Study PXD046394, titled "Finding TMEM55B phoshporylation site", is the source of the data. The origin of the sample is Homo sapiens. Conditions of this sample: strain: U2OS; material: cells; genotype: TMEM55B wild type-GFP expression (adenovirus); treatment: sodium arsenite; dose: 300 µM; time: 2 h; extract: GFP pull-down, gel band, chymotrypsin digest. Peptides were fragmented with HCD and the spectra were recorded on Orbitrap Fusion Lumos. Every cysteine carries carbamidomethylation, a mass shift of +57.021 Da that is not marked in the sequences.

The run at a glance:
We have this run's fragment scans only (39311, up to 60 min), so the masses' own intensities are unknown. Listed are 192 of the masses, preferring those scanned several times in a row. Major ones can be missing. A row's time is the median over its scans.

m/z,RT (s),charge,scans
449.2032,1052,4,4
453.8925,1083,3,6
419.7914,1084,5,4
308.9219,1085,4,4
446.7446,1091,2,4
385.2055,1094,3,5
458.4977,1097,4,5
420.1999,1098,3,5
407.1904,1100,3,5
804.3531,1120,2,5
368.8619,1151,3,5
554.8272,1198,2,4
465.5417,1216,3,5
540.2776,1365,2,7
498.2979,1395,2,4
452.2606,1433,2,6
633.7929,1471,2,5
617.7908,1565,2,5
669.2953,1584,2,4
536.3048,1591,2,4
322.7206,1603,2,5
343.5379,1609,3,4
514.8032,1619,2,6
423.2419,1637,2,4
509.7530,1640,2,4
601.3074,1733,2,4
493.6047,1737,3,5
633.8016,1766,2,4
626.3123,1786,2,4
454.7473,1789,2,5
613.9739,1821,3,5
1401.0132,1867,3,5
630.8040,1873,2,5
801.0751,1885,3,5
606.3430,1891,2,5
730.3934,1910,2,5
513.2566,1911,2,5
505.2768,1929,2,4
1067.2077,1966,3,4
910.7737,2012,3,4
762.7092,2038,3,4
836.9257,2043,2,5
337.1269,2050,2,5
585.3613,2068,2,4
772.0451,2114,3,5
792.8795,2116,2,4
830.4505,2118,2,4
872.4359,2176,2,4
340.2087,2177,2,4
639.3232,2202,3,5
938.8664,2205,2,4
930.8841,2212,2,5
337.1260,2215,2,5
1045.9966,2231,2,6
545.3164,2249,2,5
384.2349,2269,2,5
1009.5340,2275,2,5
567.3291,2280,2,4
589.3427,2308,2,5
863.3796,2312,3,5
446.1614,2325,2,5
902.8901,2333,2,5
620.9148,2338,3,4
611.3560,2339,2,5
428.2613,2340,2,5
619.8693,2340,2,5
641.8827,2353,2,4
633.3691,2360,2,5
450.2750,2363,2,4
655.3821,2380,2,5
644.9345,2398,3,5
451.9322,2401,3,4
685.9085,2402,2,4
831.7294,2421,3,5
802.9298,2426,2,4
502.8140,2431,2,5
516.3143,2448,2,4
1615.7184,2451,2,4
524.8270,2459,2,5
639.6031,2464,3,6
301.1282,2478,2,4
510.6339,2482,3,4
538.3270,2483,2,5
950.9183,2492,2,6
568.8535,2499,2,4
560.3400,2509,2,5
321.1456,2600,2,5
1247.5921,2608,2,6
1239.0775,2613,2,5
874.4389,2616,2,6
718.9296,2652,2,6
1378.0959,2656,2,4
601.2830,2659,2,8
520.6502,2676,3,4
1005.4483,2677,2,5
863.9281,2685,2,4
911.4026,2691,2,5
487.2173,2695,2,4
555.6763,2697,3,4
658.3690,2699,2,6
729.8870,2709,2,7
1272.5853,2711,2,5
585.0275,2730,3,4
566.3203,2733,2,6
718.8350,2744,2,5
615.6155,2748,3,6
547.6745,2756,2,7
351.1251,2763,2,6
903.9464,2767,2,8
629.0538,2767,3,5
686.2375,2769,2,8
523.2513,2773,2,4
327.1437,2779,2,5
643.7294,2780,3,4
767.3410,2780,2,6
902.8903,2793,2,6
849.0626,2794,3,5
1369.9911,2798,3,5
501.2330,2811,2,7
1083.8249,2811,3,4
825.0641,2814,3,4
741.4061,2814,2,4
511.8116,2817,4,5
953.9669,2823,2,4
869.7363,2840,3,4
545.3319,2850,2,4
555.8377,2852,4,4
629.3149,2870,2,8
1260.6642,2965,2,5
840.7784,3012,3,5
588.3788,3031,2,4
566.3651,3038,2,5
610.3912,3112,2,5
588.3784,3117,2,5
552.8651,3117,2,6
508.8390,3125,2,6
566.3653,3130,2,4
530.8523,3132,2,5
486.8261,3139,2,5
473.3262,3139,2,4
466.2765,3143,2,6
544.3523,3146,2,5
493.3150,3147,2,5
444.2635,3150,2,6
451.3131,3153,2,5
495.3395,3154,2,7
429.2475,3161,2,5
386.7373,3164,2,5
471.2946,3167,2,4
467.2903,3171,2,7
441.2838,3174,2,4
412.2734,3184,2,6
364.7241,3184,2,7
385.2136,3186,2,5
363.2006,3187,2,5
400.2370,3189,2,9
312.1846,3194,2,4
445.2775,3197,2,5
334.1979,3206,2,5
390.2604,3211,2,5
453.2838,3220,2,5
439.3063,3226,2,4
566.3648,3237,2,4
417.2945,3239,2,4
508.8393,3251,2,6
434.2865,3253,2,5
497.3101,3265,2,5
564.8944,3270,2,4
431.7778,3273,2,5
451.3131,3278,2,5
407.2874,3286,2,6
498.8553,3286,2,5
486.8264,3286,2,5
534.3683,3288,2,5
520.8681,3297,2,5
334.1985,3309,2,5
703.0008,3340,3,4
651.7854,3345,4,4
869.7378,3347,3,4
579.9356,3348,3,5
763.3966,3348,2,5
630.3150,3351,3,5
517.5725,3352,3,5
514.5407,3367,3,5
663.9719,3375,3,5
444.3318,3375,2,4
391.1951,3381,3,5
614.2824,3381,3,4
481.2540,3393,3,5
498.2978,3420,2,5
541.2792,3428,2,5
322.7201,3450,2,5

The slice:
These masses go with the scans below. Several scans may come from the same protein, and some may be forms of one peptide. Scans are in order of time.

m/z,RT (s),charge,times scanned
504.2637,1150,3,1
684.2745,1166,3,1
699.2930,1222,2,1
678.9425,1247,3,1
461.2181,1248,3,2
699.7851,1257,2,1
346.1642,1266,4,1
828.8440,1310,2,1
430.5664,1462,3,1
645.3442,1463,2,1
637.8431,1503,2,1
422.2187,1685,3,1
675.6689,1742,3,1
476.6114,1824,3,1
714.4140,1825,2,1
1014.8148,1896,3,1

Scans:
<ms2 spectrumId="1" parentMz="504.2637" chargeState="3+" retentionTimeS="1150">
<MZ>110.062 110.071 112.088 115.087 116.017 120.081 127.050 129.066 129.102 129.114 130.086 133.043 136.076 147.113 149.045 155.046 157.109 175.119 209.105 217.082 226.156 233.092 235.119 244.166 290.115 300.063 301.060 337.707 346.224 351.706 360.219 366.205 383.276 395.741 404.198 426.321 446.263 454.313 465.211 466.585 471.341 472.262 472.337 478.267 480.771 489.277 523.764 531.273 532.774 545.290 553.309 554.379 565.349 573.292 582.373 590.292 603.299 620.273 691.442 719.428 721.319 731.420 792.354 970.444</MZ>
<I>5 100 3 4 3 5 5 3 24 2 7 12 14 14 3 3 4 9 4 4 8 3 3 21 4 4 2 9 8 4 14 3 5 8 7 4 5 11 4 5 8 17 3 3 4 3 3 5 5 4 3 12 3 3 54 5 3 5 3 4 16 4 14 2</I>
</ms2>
Candidates, best first:
1. RLLAQHATSECPK (0.99)
Source protein: TNF receptor-associated factor 4 (TRAF4, Q9BUZ4)
Peaks accounted for:
110.07: imm(H)
112.09: imm(R-17)
129.10: y1-18
129.11: a1
130.09: y1-17
133.04: imm(C(cam))
147.11: y1
209.11: internal HA
217.08: internal SE
226.16: y2-18
244.17: y2
351.71: b6-17^2
360.22: b6^2
383.28: b3
395.74: b7^2
404.20: y3
426.32: a4
446.26: b8^2
454.31: b4
465.21: y8^2
480.77: b9-18^2
545.29: b10-18^2
554.38: a5
565.35: b5-17
582.37: b5
620.27: y5
691.44: a6
719.43: b6
721.32: y6
792.35: y7

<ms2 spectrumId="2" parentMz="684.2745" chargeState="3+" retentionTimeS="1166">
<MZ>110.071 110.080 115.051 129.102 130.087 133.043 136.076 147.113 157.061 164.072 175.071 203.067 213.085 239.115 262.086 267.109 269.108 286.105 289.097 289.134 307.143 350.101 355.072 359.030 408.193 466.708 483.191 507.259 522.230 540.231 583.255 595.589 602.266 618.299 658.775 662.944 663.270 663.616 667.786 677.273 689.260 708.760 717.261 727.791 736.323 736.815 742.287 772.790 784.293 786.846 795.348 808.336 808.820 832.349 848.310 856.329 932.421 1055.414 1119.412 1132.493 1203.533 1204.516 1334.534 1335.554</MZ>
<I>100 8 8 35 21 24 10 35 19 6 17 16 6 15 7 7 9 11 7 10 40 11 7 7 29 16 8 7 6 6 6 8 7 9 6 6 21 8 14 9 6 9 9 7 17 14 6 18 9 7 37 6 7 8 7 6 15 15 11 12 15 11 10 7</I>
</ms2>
Candidates, best first:
1. SDM[Oxidation]ETHMAAEHCQVTCK (0.99)
Source protein: TRAF-type zinc finger domain-containing protein 1 (TRAFD1, O14545)
Peaks accounted for:
110.07: imm(H)
129.10: y1-18
130.09: y1-17
133.04: imm(C(cam))
147.11: y1
175.07: a2
203.07: b2
239.12: internal TH
262.09: internal TC
267.11: internal EH
269.11: internal HM
286.11: b3-64
289.10: internal CQ
289.13: y2-18
307.14: y2
350.10: b3
408.19: y3
466.71: y7^2
507.26: y4
522.23: y8-18^2
602.27: y10^2
618.30: y5-17
658.78: y11-18^2
662.94: precursor-64^3
667.79: y11^2
689.26: a6
708.76: b12^2
717.26: b6
727.79: y12-17^2
736.32: y12^2
772.79: b13^2
784.29: b7-64
786.85: y13^2
795.35: y6
932.42: y7
1055.41: b10-64
1119.41: b10
1132.49: y9
1203.53: y10

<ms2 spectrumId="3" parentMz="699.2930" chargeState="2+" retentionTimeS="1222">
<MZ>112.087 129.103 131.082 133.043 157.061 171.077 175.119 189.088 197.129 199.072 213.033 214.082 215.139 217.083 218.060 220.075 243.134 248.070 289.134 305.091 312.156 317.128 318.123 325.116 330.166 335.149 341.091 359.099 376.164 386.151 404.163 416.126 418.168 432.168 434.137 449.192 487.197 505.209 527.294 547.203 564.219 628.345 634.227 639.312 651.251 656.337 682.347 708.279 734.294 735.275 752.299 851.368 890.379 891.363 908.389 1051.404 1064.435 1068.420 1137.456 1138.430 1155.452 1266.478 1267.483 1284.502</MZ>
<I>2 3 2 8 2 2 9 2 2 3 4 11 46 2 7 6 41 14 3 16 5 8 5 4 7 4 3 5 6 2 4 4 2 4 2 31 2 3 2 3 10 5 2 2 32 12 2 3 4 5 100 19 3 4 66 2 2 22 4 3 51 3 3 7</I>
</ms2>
Candidates, best first:
1. LESCGVTSDNCR (0.99)
Source protein: Ribonuclease inhibitor (RNH1, P13489)
Peaks accounted for:
112.09: imm(R-17)
133.04: imm(C(cam))
171.08: internal TS-18
175.12: y1
189.09: internal TS
199.07: internal ES-18
215.14: a2
217.08: internal ES
218.06: internal CG
220.08: internal SC-28
243.13: b2
248.07: internal SC
305.09: internal SCG
312.16: b3-18
317.13: internal CGV
318.12: y2-17
330.17: b3
335.15: y2
404.16: internal SCGV
432.17: y3-17
434.14: internal ESCG
449.19: y3
564.22: y4
634.23: y5-17
651.25: y5
734.29: y6-18
735.28: y6-17
752.30: y6
851.37: y7
890.38: y8-18
891.36: y8-17
908.39: y8
1068.42: y9
1138.43: y10-17
1155.45: y10
1266.48: y11-18
1267.48: y11-18+i
1284.50: y11

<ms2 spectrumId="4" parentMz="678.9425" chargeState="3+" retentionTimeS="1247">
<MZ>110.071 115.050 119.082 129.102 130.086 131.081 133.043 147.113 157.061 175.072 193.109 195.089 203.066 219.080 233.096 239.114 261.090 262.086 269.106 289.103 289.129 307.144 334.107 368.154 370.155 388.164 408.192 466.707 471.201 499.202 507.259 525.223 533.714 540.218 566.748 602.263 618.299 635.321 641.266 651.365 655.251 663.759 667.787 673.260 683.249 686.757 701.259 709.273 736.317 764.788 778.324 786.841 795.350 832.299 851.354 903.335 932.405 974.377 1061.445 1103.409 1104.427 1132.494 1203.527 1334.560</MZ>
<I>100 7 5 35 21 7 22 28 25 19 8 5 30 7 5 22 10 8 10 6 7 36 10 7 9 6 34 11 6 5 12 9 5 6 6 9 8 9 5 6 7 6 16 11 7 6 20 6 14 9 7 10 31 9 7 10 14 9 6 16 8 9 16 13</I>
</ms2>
Compared with scan 2, the neutral mass is about 16.00 Da lighter. Shared peaks include that scan's y7, y7^2, y9, y10, y10^2, y11^2, y12^2 and y13^2. Shifted by that mass, divided by the ion's charge: scan 2's b3 to 334.11, b6 to 701.26, b10 to 1103.41, b13^2 to 764.79.
Candidates, best first:
1. SDMETHMAAEHCQVTCK (0.99)
Source protein: TRAF-type zinc finger domain-containing protein 1 (TRAFD1, O14545)
Peaks accounted for:
110.07: imm(H)
129.10: y1-18
130.09: y1-17
133.04: imm(C(cam))
147.11: y1
175.07: a2
203.07: b2
233.10: internal ME-28
239.11: internal TH
261.09: internal ME
262.09: internal TC
269.11: internal HM
307.14: y2
334.11: b3
368.15: internal ETH
370.16: internal THM
388.16: internal CQV
408.19: y3
466.71: y7^2
507.26: y4
525.22: internal HCQV
566.75: y9^2
602.26: y10^2
618.30: y5-17
635.32: y5
667.79: y11^2
673.26: precursor-17^3
683.25: b6-18
701.26: b6
736.32: y12^2
764.79: b13^2
778.32: y6-17
786.84: y13^2
795.35: y6
832.30: b7
851.35: y14^2
903.34: b8
932.41: y7
974.38: b9
1061.45: y8
1103.41: b10
1132.49: y9
1203.53: y10
1334.56: y11

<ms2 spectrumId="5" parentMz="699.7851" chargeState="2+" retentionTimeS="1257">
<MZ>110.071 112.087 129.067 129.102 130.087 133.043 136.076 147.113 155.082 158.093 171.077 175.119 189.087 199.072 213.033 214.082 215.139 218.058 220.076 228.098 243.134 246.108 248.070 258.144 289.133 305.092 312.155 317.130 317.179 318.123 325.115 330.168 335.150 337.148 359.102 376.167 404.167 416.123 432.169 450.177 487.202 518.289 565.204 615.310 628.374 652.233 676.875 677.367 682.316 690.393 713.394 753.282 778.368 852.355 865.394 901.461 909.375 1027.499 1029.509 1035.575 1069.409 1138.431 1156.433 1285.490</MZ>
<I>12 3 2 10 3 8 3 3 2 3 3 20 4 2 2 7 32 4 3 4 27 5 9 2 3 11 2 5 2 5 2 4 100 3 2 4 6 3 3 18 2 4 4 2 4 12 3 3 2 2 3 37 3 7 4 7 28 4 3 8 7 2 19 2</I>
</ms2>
Against scan 3, this peptide measures about 0.98 Da heavier. Recurring here: scan 3's b2, b3, y1 and y2. Moved by the same mass: that scan's y3 to 450.18, y4 to 565.20, y5 to 652.23, y6 to 753.28, y7 to 852.36.
Candidates, best first:
1. LESCGVTSDN[Deamidated]CR (0.99)
Source protein: Ribonuclease inhibitor (RNH1, P13489)
Peaks accounted for:
112.09: imm(R-17)
133.04: imm(C(cam))
158.09: y1-17
171.08: internal TS-18
175.12: y1
189.09: internal TS
215.14: a2
218.06: internal CG
220.08: internal SC-28
243.13: b2
248.07: internal SC
258.14: internal GVT
305.09: internal SCG
312.16: b3-18
317.13: internal CGV
318.12: y2-17
330.17: b3
335.15: y2
432.17: y3-18
450.18: y3
565.20: y4
652.23: y5
753.28: y6
852.36: y7
909.38: y8
1069.41: y9
1138.43: y10-18
1156.43: y10
1285.49: y11

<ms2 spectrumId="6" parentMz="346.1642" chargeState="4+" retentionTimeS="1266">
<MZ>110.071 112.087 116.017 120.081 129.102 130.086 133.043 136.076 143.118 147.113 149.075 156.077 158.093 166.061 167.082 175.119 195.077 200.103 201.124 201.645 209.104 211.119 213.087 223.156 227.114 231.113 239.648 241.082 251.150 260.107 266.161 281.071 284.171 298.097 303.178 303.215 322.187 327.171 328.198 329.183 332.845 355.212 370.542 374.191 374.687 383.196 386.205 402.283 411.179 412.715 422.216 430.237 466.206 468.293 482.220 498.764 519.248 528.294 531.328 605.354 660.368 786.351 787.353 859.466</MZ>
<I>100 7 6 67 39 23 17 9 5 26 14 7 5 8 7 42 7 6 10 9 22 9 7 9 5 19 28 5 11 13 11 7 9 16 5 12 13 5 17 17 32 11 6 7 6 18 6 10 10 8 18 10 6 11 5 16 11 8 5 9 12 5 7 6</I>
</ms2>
Candidates, best first:
1. MQEDLCHIAHK (0.99)
Source protein: Oxysterol-binding protein-related protein 3 (OSBPL3, Q9H4L5)
Peaks accounted for:
110.07: imm(H)
129.10: y1-18
130.09: y1-17
133.04: imm(C(cam))
147.11: y1
260.11: b2
266.16: y2-18
284.17: y2
303.18: y5^2
322.19: internal HIA
355.21: y3
374.69: y6-17^2
383.20: y6^2
411.18: internal LCH
468.29: y4
482.22: internal CHIA
605.35: y5

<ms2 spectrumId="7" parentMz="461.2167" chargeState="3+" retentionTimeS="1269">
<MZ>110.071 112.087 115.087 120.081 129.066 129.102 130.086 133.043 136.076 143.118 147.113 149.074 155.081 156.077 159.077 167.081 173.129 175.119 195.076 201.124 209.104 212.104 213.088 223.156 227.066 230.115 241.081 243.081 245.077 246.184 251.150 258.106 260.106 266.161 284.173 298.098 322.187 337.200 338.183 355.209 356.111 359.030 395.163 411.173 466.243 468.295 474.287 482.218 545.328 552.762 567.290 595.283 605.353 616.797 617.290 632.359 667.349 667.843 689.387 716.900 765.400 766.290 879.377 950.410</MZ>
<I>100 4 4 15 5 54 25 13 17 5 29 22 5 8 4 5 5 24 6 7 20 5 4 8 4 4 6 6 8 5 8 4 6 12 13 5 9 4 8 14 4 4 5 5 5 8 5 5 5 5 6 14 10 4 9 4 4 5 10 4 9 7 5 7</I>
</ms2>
The same neutral mass as scan 6, at another charge and at about the same time. Recurring here: scan 6's b2, y1, y2, y3, y4 and y5.
Candidates, best first:
1. MQEDLCHIAHK (0.99)
Source protein: Oxysterol-binding protein-related protein 3 (OSBPL3, Q9H4L5)
Peaks accounted for:
110.07: imm(H)
129.10: y1-18
130.09: y1-17
133.04: imm(C(cam))
147.11: y1
243.08: b2-17
260.11: b2
266.16: y2-18
284.17: y2
322.19: internal HIA
337.20: y3-18
338.18: y3-17
355.21: y3
468.30: y4
482.22: internal CHIA
552.76: y9-18^2
605.35: y5
616.80: y10-18^2
617.29: y10-17^2

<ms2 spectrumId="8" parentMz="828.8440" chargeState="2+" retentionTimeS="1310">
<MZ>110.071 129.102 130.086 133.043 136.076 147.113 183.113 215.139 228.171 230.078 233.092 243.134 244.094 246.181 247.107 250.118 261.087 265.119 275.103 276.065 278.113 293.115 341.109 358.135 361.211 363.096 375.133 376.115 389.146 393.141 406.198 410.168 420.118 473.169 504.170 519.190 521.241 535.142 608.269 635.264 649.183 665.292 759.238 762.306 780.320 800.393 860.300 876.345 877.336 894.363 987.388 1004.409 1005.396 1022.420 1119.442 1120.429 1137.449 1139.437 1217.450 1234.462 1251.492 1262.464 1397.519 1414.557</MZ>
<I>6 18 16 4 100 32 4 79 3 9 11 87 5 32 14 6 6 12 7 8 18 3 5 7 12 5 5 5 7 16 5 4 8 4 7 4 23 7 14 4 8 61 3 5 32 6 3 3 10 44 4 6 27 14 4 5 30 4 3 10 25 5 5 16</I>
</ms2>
Candidates, best first:
1. IEYNDQNDGSCDVK (0.99)
Source protein: Filamin-B (FLNB, O75369)
Peaks accounted for:
129.10: y1-18
130.09: y1-17
133.04: imm(C(cam))
136.08: imm(Y)
147.11: y1
215.14: a2
228.17: y2-18
230.08: internal ND
243.13: b2
244.09: internal DQ
246.18: y2
250.12: internal YN-28
265.12: internal EY-28
275.10: internal EY-18
276.07: internal CD
278.11: internal YN
293.12: internal EY
358.14: internal NDQ
361.21: y3
363.10: internal SCD
375.13: internal CDV
393.14: internal YND
406.20: b3
420.12: internal DGSC
521.24: y4
608.27: y5
635.26: b5
665.29: y6
762.31: y7-18
780.32: y7
876.35: y8-18
877.34: y8-17
894.36: y8
1004.41: y9-18
1005.40: y9-17
1022.42: y9
1120.43: y10-17
1137.45: y10
1234.46: y11-17
1251.49: y11
1397.52: y12-17
1414.56: y12

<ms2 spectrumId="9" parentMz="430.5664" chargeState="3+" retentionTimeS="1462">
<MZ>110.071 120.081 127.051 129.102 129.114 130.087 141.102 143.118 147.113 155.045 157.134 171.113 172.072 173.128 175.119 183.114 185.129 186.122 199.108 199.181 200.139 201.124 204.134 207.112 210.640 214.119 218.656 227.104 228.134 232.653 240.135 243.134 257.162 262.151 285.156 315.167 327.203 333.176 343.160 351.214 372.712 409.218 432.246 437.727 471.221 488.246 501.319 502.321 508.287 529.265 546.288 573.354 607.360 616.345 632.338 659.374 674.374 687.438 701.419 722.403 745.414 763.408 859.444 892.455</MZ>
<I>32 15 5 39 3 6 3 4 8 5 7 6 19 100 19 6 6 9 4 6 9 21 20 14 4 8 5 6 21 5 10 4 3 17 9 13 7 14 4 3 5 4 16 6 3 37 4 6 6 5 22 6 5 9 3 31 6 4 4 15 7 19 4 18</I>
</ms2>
Candidates, best first:
1. LGNIEFKPESR (0.99)
Source protein: Unconventional myosin-Ib (MYO1B, O43795)
Peaks accounted for:
120.08: imm(F)
129.11: imm(R)
143.12: a2
171.11: b2
175.12: y1
257.16: a3
262.15: y2
285.16: b3
437.73: y7-18^2
471.22: y4-17
488.25: y4
616.35: y5
763.41: y6
892.46: y7
Probably co-isolated: SFTPDHVVYAR, 3+, precursor 431.22. Ions: y3 409.22, y4 508.29, y5 607.36, y7 859.44

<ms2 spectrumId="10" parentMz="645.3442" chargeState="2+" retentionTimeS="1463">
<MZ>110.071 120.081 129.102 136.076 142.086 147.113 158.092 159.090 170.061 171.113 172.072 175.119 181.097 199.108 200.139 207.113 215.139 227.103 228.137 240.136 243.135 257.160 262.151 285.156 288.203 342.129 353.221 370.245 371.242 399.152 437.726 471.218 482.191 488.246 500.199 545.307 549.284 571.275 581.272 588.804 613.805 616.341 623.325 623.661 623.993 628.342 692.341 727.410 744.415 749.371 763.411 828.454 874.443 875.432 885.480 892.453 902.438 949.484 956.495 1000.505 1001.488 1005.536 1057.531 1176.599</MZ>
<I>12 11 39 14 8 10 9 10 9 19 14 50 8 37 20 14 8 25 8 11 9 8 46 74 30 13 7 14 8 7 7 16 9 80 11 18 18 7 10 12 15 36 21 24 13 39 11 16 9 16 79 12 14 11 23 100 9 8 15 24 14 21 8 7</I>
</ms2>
The same neutral mass as scan 9, at another charge and at about the same time. The peaks in common include that scan's b2, b3, y1, y2, y4, y5, y6 and y7.
Candidates, best first:
1. LGNIEFKPESR (0.99)
Source protein: Unconventional myosin-Ib (MYO1B, O43795)
Peaks accounted for:
120.08: imm(F)
158.09: y1-17
171.11: b2
172.07: internal GN
175.12: y1
199.11: internal PE-28
215.14: internal IE-28
227.10: internal PE
243.14: internal IE
257.16: a3
262.15: y2
285.16: b3
437.73: y7-18^2
471.22: y4-17
488.25: y4
549.28: b10-18^2
588.80: y10^2
616.34: y5
763.41: y6
874.44: y7-18
875.43: y7-17
892.45: y7
1005.54: y8
1176.60: y10

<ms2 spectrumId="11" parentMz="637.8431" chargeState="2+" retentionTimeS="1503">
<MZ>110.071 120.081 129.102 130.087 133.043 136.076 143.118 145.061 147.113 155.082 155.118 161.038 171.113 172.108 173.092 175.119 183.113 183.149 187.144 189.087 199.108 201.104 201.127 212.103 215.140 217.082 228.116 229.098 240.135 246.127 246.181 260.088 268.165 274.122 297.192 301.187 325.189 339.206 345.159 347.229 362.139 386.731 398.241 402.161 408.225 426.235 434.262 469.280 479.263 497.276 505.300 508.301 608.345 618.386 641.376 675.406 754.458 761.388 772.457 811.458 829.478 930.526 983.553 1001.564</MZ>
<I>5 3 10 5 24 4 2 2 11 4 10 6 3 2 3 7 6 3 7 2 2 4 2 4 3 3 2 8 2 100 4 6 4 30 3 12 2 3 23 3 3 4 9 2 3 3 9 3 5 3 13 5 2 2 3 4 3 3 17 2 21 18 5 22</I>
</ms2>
Candidates, best first:
1. CLATGPGIASTVK (0.99)
Source protein: Filamin-B (FLNB, O75369)
Peaks accounted for:
129.10: y1-18
130.09: y1-17
133.04: a1
143.12: internal GI-28
147.11: y1
155.08: internal GP
171.11: internal GI
173.09: internal AT
189.09: internal ST
212.10: internal GPG
246.13: a2
246.18: y2
268.17: internal PGI
274.12: b2
325.19: internal GPGI
339.21: internal PGIA
345.16: b3
347.23: y3
386.73: y8^2
426.24: internal PGIAS
434.26: y4
505.30: y5
618.39: y6
675.41: y7
772.46: y8
829.48: y9
930.53: y10
983.55: y11-18
1001.56: y11

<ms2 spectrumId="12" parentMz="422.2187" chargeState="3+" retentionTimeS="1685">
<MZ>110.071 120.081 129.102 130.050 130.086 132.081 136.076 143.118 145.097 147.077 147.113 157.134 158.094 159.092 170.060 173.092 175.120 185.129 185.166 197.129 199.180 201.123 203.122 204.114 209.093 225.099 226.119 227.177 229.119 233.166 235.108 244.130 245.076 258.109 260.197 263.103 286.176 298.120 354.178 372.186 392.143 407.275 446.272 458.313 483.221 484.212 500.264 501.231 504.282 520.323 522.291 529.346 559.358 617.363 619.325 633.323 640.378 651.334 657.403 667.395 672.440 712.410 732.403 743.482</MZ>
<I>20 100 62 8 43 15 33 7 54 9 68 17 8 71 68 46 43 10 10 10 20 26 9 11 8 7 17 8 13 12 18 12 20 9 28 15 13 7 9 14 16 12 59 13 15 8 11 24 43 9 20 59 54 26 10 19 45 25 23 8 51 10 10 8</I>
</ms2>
Candidates, best first:
1. DKQELEDFIK (0.99)
Source protein: Rab GTPase-binding effector protein 1 (RABEP1, Q15276)
Peaks accounted for:
120.08: imm(F)
129.10: y1-18
130.09: y1-17
147.11: y1
226.12: b2-18
244.13: b2
260.20: y2
354.18: b3-18
372.19: b3
392.14: internal EDF
483.22: b4-18
501.23: b4
504.28: y4-18
522.29: y4
633.32: y5-18
651.33: y5
Probably co-isolated: TALLGLTR, 2+, precursor 422.77. Ions: b2 173.09, y1 175.12, b3 286.18, y4 446.27, y5 559.36, y6 672.44, y7 743.48

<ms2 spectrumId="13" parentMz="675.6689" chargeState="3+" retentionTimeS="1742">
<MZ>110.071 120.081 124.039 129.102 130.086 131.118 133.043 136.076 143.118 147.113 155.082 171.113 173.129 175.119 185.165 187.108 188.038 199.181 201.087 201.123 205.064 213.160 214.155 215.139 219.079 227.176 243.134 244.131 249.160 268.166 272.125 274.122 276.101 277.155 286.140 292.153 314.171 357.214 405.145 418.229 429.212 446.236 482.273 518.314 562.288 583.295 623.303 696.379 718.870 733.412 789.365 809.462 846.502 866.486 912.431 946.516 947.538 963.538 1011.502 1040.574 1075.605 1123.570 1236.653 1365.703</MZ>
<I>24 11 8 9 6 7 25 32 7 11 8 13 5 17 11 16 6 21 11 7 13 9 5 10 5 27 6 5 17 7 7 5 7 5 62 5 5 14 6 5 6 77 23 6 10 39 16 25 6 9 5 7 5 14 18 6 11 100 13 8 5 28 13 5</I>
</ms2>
Candidates, best first:
1. LGDVGM[Oxidation]AELCPGLLHPSSR (0.99)
Source protein: Ribonuclease inhibitor (RNH1, P13489)
Peaks accounted for:
110.07: imm(H)
133.04: imm(C(cam))
143.12: a2
155.08: internal PG
171.11: b2
175.12: y1
199.18: internal LL-28
201.09: internal AE
205.06: internal GM[Oxidation]
215.14: internal EL-28
219.08: internal M[Oxidation]A
227.18: internal LL
243.13: internal EL
268.17: internal PGL
272.13: internal GDV
274.12: internal LC
276.10: internal GM[Oxidation]A
286.14: b3
292.15: y5^2
314.17: internal AEL
405.15: internal GM[Oxidation]AE
429.21: y4-17
446.24: y4
482.27: y9^2
562.29: y10^2
583.30: y5
696.38: y6
718.87: y13^2
809.46: y7
866.49: y8
946.52: y9-17
963.54: y9
1123.57: y10
1236.65: y11
1365.70: y12

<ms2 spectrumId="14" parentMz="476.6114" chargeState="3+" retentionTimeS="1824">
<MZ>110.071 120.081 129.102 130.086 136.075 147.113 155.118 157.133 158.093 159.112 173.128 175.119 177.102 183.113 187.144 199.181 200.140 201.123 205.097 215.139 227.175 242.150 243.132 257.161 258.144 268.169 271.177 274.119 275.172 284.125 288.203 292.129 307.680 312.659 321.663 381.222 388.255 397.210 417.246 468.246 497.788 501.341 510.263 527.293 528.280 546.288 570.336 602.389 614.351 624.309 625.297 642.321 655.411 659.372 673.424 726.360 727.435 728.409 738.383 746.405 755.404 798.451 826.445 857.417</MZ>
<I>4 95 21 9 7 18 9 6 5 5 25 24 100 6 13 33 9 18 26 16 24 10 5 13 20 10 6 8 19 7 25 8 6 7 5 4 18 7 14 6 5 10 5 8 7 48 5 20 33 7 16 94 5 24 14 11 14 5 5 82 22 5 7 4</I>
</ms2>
Candidates, best first:
1. QRLEDLATLIQK (0.99)
Source protein: Unconventional myosin-Ib (MYO1B, O43795)
Peaks accounted for:
129.10: y1-18
130.09: y1-17
147.11: y1
257.16: y2-18
258.14: y2-17
275.17: y2
312.66: b5-18^2
321.66: b5^2
381.22: b3-17
388.26: y3
501.34: y4
510.26: b4-17
527.29: b4
602.39: y5
624.31: b5-18
625.30: b5-17
642.32: b5
655.41: y6-18
673.42: y6
738.38: b6-17
755.40: b6
798.45: a7
826.45: b7
Probably co-isolated: GFSLEELR, 2+, precursor 475.75. Ions: y1 175.12, b2 205.10, y2 288.20, b3 292.13, y3 417.25, y4 546.29, y5 659.37, y6 746.41

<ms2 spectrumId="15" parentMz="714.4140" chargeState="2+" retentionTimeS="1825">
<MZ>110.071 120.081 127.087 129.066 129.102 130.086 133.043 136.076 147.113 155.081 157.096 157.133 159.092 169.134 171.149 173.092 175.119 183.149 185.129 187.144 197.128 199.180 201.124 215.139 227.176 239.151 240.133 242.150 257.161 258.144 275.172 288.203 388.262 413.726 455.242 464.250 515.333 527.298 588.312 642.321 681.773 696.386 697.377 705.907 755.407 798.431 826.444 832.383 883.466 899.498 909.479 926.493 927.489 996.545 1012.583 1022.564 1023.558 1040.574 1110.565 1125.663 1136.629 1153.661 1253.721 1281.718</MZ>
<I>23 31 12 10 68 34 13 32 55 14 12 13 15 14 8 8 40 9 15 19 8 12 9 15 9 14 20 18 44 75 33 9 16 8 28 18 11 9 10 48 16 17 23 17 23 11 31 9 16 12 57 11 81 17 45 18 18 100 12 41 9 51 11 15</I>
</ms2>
Same neutral mass as scan 14, at another charge and at about the same time. Shared peaks include scan 14's b4, b5, b6, b7, y1 and y2.
Candidates, best first:
1. QRLEDLATLIQK (0.98)
Source protein: Unconventional myosin-Ib (MYO1B, O43795)
Peaks accounted for:
129.10: y1-18
130.09: y1-17
147.11: y1
155.08: internal AT-18
157.13: internal LA-28
173.09: internal AT
185.13: internal LA
187.14: internal TL-28
197.13: internal TL-18
199.18: internal LI-28
215.14: internal TL
227.18: internal LI
242.15: internal IQ
257.16: y2-18
258.14: y2-17
275.17: y2
413.73: b7^2
455.24: b8-18^2
464.25: b8^2
527.30: b4
642.32: b5
705.91: precursor-17^2
755.41: b6
826.44: b7
899.50: a8
909.48: b8-18
927.49: b8
1012.58: a9
1022.56: b9-18
1023.56: b9-17
1040.57: b9
1125.66: y10-18
1136.63: b10-17
1153.66: b10
1253.72: a11
1281.72: b11

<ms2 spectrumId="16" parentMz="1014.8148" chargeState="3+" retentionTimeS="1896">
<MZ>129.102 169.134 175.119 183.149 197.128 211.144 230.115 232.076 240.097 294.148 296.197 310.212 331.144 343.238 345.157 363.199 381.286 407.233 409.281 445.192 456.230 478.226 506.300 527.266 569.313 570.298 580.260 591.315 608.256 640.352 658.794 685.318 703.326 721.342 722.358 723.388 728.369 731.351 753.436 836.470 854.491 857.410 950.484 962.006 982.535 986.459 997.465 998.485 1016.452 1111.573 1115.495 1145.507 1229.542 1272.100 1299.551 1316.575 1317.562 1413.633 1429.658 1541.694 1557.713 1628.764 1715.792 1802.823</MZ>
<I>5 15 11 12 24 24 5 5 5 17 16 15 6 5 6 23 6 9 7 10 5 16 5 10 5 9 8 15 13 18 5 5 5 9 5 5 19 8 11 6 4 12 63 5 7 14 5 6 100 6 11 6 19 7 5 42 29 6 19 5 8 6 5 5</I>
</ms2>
Candidates, best first:
1. IPVVCALTQEESSAQLSNEEEHLDSTR (0.99)
Source protein: Rab GTPase-binding effector protein 1 (RABEP1, Q15276)
Peaks accounted for:
169.13: internal PV-28
175.12: y1
183.15: a2
197.13: internal PV
211.14: b2
230.12: internal TQ
232.08: internal CA
296.20: internal PVV
310.21: b3
331.14: internal VCA
345.16: internal CAL
363.20: y3
381.29: a4
409.28: b4
456.23: internal PVVC
478.23: y4
527.27: internal PVVCA
569.31: b5
591.32: y5
640.35: b6
658.79: y11^2
728.37: y6
753.44: b7
836.47: b8-18
854.49: b8
857.41: y7
982.54: b9
986.46: y8
1111.57: b10
1115.50: y9
1145.51: y20^2
1229.54: y10
1299.55: y11-17
1316.58: y11
1429.66: y12
1557.71: y13
1628.76: y14
1715.79: y15
1802.82: y16

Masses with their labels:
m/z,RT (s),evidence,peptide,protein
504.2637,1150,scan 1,RLLAQHATSECPK,TRAF4
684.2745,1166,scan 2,SDM[Oxidation]ETHMAAEHCQVTCK,TRAFD1
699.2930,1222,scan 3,LESCGVTSDNCR,RNH1
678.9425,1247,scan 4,SDMETHMAAEHCQVTCK,TRAFD1
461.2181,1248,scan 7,MQEDLCHIAHK,OSBPL3
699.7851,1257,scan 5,LESCGVTSDN[Deamidated]CR,RNH1
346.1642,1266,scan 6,MQEDLCHIAHK,OSBPL3
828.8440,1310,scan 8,IEYNDQNDGSCDVK,FLNB
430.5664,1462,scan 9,LGNIEFKPESR,MYO1B
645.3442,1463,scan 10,LGNIEFKPESR,MYO1B
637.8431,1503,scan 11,CLATGPGIASTVK,FLNB
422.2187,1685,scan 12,DKQELEDFIK,RABEP1
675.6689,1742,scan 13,LGDVGM[Oxidation]AELCPGLLHPSSR,RNH1
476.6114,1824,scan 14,QRLEDLATLIQK,MYO1B
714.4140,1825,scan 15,QRLEDLATLIQK,MYO1B
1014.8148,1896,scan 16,IPVVCALTQEESSAQLSNEEEHLDSTR,RABEP1

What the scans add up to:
- Scans 3, 5 and 13: 2 peptides of Ribonuclease inhibitor (RNH1, P13489). These scans cover residues 206-217 and 239-257 of its 461 residues.
- Scans 8 and 11: 2 peptides of Filamin-B (FLNB, O75369). These scans cover residues 594-607 and 1617-1629 of its 2602 residues.
- Scans 9, 10, 14 and 15: 2 peptides of Unconventional myosin-Ib (MYO1B, O43795). These scans cover residues 281-291 and 702-713 of its 1136 residues.
- Scans 12 and 16: 2 peptides of Rab GTPase-binding effector protein 1 (RABEP1, Q15276). These scans cover residues 346-372 and 577-586 of its 862 residues.